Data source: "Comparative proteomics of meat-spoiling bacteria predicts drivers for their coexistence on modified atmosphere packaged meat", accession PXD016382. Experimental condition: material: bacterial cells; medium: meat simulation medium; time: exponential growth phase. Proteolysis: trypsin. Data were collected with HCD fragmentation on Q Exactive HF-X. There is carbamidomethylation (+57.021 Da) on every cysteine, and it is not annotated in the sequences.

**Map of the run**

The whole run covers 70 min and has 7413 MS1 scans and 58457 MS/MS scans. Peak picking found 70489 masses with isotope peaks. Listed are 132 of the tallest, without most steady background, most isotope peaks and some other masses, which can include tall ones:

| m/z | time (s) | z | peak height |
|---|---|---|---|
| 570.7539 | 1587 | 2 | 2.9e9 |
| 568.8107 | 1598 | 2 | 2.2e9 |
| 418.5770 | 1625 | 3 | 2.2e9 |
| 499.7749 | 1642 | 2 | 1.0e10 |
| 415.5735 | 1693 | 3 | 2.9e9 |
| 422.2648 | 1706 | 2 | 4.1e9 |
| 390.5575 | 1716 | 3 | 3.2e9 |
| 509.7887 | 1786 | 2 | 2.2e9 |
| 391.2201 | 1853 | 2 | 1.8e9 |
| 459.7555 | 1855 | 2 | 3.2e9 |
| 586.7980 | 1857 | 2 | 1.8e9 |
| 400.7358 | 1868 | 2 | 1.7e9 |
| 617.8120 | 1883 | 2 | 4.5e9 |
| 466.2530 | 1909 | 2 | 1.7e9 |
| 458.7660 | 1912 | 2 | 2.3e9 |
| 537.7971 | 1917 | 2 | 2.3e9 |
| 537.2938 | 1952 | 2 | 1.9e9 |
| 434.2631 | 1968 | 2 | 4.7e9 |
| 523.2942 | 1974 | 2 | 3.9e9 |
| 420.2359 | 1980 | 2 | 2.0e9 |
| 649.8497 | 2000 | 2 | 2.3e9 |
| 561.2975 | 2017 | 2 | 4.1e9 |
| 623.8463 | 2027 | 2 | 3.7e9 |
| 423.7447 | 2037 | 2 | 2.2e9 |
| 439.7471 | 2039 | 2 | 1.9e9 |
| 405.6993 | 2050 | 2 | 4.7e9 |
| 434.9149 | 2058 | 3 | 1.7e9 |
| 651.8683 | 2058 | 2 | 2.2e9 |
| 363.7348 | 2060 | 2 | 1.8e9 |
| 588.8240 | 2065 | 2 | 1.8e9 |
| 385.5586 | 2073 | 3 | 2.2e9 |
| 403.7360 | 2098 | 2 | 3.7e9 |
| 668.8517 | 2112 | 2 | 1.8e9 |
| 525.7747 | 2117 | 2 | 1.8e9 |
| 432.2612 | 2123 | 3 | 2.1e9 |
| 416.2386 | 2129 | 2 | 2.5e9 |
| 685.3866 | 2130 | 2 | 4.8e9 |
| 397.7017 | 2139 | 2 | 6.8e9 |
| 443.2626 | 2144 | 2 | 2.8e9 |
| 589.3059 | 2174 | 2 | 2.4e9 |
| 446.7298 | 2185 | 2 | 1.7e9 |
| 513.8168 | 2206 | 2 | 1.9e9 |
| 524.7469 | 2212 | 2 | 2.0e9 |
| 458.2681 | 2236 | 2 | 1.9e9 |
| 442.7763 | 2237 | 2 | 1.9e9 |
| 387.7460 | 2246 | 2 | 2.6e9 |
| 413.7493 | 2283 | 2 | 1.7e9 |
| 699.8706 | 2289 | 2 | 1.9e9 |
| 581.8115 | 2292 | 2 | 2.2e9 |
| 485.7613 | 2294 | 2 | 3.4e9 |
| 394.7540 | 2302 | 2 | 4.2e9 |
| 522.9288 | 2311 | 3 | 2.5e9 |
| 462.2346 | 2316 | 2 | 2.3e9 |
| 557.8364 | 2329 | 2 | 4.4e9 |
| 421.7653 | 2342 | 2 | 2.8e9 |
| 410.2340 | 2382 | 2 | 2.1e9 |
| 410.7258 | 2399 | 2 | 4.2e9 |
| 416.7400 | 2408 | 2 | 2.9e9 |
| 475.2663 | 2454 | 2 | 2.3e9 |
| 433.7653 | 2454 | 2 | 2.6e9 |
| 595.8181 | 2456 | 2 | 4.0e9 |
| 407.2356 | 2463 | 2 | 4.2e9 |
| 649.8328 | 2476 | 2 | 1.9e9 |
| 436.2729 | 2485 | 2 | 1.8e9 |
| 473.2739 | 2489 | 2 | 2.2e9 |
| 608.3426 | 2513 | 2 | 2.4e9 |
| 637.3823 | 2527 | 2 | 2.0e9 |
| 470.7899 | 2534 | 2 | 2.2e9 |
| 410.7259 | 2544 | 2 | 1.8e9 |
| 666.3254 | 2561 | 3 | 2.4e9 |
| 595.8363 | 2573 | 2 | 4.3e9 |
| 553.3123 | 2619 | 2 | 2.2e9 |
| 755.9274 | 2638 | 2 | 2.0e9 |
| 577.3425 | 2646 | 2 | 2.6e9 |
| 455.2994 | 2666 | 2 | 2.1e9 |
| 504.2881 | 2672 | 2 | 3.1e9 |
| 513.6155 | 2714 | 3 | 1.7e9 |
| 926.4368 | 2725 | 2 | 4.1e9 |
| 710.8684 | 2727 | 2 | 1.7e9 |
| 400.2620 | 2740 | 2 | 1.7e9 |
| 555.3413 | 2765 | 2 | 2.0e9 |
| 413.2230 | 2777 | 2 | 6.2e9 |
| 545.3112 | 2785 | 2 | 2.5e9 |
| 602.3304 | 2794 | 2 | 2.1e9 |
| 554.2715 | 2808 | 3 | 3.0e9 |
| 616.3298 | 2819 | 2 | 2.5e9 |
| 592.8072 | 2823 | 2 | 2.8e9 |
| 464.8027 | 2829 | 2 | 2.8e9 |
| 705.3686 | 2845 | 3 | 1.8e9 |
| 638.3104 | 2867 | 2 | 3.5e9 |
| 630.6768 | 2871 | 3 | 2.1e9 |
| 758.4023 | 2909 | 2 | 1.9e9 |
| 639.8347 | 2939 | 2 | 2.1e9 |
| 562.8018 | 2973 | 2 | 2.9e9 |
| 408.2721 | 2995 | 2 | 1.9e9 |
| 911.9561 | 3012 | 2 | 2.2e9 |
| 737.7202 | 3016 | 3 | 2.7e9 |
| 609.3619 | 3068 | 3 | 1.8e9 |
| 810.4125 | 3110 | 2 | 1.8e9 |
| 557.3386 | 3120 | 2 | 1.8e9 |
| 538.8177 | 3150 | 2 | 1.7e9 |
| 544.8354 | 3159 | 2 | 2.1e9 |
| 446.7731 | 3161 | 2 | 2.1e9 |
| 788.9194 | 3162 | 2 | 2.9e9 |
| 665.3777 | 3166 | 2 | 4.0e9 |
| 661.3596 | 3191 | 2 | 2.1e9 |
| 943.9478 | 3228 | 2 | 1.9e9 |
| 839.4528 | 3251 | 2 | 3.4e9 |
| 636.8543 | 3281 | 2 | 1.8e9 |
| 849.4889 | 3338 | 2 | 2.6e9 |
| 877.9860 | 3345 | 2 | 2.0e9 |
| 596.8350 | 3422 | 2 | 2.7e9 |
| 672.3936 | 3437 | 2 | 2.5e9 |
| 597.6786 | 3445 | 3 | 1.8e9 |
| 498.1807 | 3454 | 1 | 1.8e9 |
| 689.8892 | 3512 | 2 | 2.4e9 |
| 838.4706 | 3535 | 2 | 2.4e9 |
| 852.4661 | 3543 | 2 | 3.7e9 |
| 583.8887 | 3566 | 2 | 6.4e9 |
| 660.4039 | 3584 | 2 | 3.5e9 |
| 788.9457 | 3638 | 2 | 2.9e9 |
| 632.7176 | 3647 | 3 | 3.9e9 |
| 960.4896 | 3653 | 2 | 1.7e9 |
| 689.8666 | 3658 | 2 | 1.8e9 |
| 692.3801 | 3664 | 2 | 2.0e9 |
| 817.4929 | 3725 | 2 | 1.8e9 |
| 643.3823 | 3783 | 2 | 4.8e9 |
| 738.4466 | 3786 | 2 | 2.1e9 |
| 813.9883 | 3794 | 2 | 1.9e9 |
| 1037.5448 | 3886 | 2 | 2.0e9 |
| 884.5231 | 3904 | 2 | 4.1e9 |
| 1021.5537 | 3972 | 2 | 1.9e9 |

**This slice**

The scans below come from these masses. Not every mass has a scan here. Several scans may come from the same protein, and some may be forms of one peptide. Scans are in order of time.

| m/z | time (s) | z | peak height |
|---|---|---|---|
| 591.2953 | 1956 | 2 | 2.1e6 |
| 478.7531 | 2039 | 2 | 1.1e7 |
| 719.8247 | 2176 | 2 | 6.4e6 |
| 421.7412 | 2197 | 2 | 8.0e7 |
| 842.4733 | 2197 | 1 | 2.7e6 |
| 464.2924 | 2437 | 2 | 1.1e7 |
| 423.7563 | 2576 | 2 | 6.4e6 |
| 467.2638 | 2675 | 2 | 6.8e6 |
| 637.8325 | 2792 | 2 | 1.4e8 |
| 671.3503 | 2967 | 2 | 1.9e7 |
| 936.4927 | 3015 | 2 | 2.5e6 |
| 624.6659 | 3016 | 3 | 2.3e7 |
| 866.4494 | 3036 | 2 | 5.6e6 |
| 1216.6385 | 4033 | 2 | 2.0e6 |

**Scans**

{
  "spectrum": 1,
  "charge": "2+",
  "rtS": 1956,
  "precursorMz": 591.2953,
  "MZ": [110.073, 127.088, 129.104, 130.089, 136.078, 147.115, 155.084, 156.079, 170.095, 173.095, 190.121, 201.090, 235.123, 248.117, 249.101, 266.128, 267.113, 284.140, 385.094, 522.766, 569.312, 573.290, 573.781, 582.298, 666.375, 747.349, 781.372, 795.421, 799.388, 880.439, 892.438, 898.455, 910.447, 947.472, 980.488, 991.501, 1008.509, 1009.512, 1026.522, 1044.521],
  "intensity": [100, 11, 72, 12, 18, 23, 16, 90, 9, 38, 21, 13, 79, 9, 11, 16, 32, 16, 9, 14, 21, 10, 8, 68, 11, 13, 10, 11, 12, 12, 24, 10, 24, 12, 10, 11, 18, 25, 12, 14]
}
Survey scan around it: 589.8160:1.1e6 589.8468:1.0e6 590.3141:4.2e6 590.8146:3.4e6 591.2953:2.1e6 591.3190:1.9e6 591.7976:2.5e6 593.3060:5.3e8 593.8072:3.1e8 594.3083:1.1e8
Sequence: HPSISNYVQH
Conf.: 0.99
Assigned peaks: immonium H (110.07), immonium Y (136.08), y(1) (156.08), b(2) (235.12), y(2)-H2O (266.13), y(2)-NH3 (267.11), y(2) (284.14), y(9)^2 (522.77), y(6) (747.35), b(7)-H2O (781.37), b(7) (799.39), b(8)-H2O (880.44), b(8) (898.46), y(8) (947.47), b(9)-H2O (1008.51), b(9) (1026.52), y(9) (1044.52)

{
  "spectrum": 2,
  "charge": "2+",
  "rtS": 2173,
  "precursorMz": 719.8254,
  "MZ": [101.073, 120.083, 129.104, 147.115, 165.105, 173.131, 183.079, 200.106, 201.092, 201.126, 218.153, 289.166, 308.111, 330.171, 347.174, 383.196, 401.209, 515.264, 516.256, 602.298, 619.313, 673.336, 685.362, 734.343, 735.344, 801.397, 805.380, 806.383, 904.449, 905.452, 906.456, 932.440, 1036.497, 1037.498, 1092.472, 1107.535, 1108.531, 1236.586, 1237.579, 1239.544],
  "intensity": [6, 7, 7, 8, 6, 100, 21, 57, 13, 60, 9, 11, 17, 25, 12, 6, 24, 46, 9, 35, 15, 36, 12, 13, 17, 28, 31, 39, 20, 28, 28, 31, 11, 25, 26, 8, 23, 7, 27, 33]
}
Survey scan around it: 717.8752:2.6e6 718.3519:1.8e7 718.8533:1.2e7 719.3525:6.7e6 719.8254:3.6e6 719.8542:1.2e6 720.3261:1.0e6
Sequence: AQFCMQASPENR
Conf.: 0.99
Assigned peaks: immonium Q (101.07), immonium F (120.08), b(2)-NH3 (183.08), b(2) (200.11), y(2) (289.17), b(3) (347.17), y(4) (515.26), y(5) (602.30), y(6) (673.34), y(7) (801.40), y(8) (932.44), y(9) (1092.47), y(10) (1239.54)
Probable co-eluting peptide: TVEAMVADGNTEAK [z=2] - y(1) (147.12), b(2) (201.13), y(2) (218.15), b(3) (330.17), b(4) (401.21), y(6) (619.31), y(7) (734.34), y(8) (805.38), y(9) (904.45)

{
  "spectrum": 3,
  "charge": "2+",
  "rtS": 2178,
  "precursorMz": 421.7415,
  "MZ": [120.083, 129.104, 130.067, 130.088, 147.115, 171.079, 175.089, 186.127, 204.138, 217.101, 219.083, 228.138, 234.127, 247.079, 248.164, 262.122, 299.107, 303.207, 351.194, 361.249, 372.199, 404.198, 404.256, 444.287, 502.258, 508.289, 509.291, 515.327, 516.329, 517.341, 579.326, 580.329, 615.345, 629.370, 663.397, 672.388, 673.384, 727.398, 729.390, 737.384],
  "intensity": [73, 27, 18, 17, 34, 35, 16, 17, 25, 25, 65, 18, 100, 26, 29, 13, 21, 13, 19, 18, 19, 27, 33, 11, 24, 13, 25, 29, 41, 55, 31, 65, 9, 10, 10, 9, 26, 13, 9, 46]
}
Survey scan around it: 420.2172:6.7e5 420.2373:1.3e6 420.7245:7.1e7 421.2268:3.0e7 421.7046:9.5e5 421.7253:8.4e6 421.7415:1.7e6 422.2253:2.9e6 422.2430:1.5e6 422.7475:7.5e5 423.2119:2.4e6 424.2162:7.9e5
Sequence: LNLPEEK
Conf.: 0.90
Assigned peaks: y(1)-H2O (129.10), y(1)-NH3 (130.09), y(1) (147.12), b(2) (228.14), y(4) (502.26), y(5) (615.35), y(6) (729.39)

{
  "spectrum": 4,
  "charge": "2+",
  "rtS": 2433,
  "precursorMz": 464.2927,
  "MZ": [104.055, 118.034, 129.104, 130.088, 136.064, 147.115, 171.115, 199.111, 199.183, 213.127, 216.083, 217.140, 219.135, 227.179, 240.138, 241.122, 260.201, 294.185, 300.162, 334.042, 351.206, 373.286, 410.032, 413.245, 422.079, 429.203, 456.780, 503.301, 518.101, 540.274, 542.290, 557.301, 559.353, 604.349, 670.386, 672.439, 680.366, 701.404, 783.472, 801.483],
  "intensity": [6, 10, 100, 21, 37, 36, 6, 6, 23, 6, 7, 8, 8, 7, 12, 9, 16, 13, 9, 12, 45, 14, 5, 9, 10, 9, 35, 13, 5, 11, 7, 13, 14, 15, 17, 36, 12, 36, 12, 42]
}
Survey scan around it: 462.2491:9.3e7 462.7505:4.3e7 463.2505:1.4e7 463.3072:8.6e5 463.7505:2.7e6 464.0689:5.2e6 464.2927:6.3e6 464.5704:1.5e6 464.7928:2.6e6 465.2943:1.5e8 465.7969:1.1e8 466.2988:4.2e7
Sequence: LLPTIQSR
Conf.: 0.65
Assigned peaks: a(2) (199.18), b(2) (227.18), y(6)^2 (351.21), y(4) (503.30), y(5) (604.35), y(6) (701.40)

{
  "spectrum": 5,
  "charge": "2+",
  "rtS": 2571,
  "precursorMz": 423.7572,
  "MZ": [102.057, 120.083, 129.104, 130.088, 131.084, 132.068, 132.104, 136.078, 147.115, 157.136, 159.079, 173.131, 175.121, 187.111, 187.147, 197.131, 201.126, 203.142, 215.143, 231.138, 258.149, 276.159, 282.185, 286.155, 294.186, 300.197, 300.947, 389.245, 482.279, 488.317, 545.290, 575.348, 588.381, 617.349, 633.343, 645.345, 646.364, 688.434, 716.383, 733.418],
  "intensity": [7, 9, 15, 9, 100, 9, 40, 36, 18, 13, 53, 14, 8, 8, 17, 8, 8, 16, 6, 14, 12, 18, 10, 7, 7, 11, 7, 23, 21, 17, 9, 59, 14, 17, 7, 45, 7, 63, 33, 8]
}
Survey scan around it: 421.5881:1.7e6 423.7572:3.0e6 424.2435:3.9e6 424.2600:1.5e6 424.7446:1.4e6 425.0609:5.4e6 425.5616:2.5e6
Sequence: SALSVLEK
Conf.: 0.99
Assigned peaks: immonium E (102.06), y(1)-H2O (129.10), y(1)-NH3 (130.09), a(2) (131.08), y(1) (147.12), b(2) (159.08), internal LS-CO (173.13), internal SV (187.11), internal LS (201.13), y(2)-H2O (258.15), y(2) (276.16), internal LSV-H2O (282.19), internal LSV (300.20), y(3) (389.25), y(4) (488.32), y(5) (575.35), y(6) (688.43)

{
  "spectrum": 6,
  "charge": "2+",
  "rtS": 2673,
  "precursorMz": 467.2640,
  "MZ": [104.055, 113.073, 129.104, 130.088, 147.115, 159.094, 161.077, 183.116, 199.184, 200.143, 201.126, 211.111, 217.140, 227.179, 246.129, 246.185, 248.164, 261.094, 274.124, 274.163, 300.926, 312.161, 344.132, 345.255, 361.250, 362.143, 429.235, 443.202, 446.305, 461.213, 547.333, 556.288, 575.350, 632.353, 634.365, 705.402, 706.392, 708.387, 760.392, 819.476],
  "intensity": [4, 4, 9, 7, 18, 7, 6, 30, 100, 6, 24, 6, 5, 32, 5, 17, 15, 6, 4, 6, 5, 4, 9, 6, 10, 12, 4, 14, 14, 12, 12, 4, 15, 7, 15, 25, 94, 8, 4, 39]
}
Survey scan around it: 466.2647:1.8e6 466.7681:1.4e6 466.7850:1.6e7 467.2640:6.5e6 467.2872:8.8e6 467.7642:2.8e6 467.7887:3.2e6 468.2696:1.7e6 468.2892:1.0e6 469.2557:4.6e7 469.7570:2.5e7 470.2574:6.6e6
Sequence: EVASWLTK
Conf.: 0.99
Assigned peaks: y(1)-H2O (129.10), y(1)-NH3 (130.09), y(1) (147.12), immonium W (159.09), a(2) (201.13), b(2)-H2O (211.11), y(2) (248.16), y(3) (361.25), y(4) (547.33), y(5) (634.37), y(6) (705.40)

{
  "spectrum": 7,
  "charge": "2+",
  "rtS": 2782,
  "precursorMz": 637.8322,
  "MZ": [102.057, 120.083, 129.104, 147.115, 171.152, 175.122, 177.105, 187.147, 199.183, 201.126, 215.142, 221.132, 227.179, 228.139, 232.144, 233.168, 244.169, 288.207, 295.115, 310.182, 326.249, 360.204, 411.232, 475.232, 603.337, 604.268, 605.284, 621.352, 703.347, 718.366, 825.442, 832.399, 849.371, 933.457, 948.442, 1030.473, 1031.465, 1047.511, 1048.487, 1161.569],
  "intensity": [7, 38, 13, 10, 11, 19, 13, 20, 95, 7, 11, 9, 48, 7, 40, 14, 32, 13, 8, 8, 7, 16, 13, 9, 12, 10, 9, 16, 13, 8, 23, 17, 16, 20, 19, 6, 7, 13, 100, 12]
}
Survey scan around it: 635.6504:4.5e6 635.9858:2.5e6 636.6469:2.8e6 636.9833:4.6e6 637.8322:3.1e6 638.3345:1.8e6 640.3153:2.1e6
Sequence: IIDTNDEWIR
Conf.: 0.99
Assigned peaks: immonium E (102.06), y(1) (175.12), a(2) (199.18), b(2) (227.18), y(2) (288.21), y(4) (603.34), y(5) (718.37), y(7) (933.46), y(8)-H2O (1030.47), y(8)-NH3 (1031.47), y(8) (1048.49), y(9) (1161.57)

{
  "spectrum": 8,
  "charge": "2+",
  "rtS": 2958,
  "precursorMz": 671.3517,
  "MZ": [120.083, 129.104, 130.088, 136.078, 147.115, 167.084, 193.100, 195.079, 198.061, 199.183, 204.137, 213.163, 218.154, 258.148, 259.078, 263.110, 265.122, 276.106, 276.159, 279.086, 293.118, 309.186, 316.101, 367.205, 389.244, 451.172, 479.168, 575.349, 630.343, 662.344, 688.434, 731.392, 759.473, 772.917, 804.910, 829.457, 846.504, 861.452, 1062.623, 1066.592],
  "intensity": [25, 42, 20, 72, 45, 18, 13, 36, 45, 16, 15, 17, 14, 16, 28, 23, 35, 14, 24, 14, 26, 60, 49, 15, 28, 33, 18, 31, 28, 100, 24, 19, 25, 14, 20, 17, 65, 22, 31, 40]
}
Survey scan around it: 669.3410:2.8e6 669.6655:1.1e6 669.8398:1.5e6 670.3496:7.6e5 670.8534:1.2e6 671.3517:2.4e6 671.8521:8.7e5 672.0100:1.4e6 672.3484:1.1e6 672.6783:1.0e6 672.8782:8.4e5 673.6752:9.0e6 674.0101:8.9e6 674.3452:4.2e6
Compared with scan 5, the neutral mass is about 495.19 Da heavier. The peaks in common include scan 5's y(1), y(2), y(3), y(5) and y(6).
Sequence: QM[Oxidation]GYSALSVLEK
Conf.: 0.99
Assigned peaks: y(1)-H2O (129.10), y(1)-NH3 (130.09), immonium Y (136.08), y(1) (147.12), internal VL (213.16), y(2)-H2O (258.15), b(2)-NH3 (259.08), b(2) (276.11), y(2) (276.16), b(3)-NH3 (316.10), y(3) (389.24), b(4)-NH3 (479.17), y(5) (575.35), p-H2O^2 (662.34), y(6) (688.43), y(7) (759.47), y(8) (846.50), y(10) (1066.59)

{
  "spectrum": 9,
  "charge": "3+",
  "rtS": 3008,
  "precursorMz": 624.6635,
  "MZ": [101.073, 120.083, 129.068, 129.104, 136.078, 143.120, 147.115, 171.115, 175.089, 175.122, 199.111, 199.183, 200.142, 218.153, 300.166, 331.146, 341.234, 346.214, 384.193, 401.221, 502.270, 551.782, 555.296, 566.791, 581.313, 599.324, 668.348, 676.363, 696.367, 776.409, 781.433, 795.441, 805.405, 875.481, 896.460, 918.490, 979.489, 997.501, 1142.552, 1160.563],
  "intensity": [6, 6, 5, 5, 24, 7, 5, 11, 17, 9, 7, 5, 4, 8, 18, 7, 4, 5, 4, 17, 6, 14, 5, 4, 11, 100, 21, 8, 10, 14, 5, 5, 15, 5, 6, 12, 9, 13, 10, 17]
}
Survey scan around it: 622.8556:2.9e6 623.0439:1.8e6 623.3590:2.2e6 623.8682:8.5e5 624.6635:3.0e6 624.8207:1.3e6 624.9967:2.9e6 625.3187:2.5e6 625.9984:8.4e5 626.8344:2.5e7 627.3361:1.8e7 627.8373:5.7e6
Sequence: RIAPDDIDTVDMAIGAAK
Conf.: 0.99
Assigned peaks: y(1)-H2O (129.10), y(1) (147.12), y(2)-H2O (200.14), y(2) (218.15), b(3) (341.23), y(4) (346.21), b(6) (668.35), y(8) (776.41), b(7) (781.43), y(9) (875.48), b(8) (896.46), b(9) (997.50)

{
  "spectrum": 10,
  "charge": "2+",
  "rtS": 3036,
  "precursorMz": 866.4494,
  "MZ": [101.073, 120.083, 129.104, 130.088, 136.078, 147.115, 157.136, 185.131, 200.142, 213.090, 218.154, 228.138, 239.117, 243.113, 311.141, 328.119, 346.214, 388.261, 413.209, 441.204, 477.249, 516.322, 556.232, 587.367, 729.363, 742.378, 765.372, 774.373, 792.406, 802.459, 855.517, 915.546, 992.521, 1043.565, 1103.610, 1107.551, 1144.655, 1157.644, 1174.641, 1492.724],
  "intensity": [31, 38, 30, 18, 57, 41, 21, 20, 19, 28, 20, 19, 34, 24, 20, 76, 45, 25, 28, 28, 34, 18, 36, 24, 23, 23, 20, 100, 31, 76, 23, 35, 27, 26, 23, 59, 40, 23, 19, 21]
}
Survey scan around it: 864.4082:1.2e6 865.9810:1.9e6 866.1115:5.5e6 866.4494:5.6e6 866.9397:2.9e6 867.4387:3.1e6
Against scan 9, this peptide measures about 140.08 Da lighter. The peaks in common include scan 9's y(1), y(2) and y(4).
Sequence: IAPDDIDTVDM[Oxidation]AIGAAK
Conf.: 0.90
Assigned peaks: y(1)-H2O (129.10), y(1)-NH3 (130.09), y(1) (147.12), a(2) (157.14), b(2) (185.13), y(2)-H2O (200.14), y(2) (218.15), internal PDD (328.12), y(4) (346.21), internal PDDI (441.20), internal PDDID (556.23), y(15)-CH4SO^2 (742.38), y(15)-H2O^2 (765.37), y(15)^2 (774.37), y(8) (792.41), y(10) (992.52), y(11) (1107.55)

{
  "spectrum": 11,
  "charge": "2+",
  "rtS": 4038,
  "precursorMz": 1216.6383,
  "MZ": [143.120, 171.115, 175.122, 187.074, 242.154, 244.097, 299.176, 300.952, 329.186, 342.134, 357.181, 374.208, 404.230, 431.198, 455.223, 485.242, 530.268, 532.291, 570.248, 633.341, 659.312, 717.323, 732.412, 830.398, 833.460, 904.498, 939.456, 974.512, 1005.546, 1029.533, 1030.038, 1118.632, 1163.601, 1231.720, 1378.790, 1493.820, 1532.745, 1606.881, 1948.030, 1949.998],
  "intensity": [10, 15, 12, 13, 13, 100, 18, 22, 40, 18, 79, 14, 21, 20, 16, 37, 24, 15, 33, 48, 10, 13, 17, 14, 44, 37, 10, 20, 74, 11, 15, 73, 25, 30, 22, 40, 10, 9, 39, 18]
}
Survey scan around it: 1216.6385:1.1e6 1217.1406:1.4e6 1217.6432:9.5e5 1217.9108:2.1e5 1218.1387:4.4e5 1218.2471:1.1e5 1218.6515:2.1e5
Sequence: DAGLQPEDIDFIITATVTQTQR
Conf.: 0.99
Assigned peaks: internal GL-CO (143.12), internal GL (171.12), y(1) (175.12), b(2) (187.07), internal LQ (242.15), b(3) (244.10), internal GLQ (299.18), a(4) (329.19), internal PED (342.13), b(4) (357.18), y(3) (404.23), internal PEDI (455.22), b(5) (485.24), y(4) (532.29), internal PEDID (570.25), y(5) (633.34), internal PEDIDF (717.32), y(6) (732.41), y(7) (833.46), y(8) (904.50), b(9) (939.46), y(17)^2 (974.51), y(9) (1005.55), y(18)-NH3^2 (1030.04), y(10) (1118.63), y(11) (1231.72), y(12) (1378.79), y(13) (1493.82), y(17) (1948.03)

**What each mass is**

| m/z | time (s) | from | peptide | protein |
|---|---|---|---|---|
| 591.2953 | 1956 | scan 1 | HPSISNYVQH | fabH |
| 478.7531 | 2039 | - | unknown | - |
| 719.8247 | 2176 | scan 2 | AQFCMQASPENR | holB |
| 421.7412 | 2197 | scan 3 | LNLPEEK | fabH |
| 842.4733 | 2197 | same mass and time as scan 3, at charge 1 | LNLPEEK | fabH |
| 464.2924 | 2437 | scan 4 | LLPTIQSR (uncertain) | holB, if the peptide is right |
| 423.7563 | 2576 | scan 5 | SALSVLEK | fabH |
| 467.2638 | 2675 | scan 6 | EVASWLTK | holB |
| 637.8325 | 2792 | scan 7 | IIDTNDEWIR | fabH |
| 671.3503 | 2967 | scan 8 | QM[Oxidation]GYSALSVLEK | fabH |
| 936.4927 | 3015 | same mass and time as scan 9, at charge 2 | RIAPDDIDTVDMAIGAAK | fabH |
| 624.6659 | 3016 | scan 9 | RIAPDDIDTVDMAIGAAK | fabH |
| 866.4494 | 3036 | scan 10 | IAPDDIDTVDM[Oxidation]AIGAAK | fabH |
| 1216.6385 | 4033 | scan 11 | DAGLQPEDIDFIITATVTQTQR | fabH |

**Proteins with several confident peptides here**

- Scans 1, 3, 5, 7, 8, 9, 10 and 11: 8 peptides of Beta-ketoacyl-[acyl-carrier-protein] synthase III (fabH, A0A1D2KCR8). These scans cover residues 25-34, 43-60, 65-96, 212-223 and 251-257 of its 312 residues.
- Scans 2 and 6: 2 peptides of DNA polymerase III clamp loader delta' subunit (holB, A0A2X0Q3U7). These scans cover residues 43-62 of its 332 residues. Scan 4 may belong here too.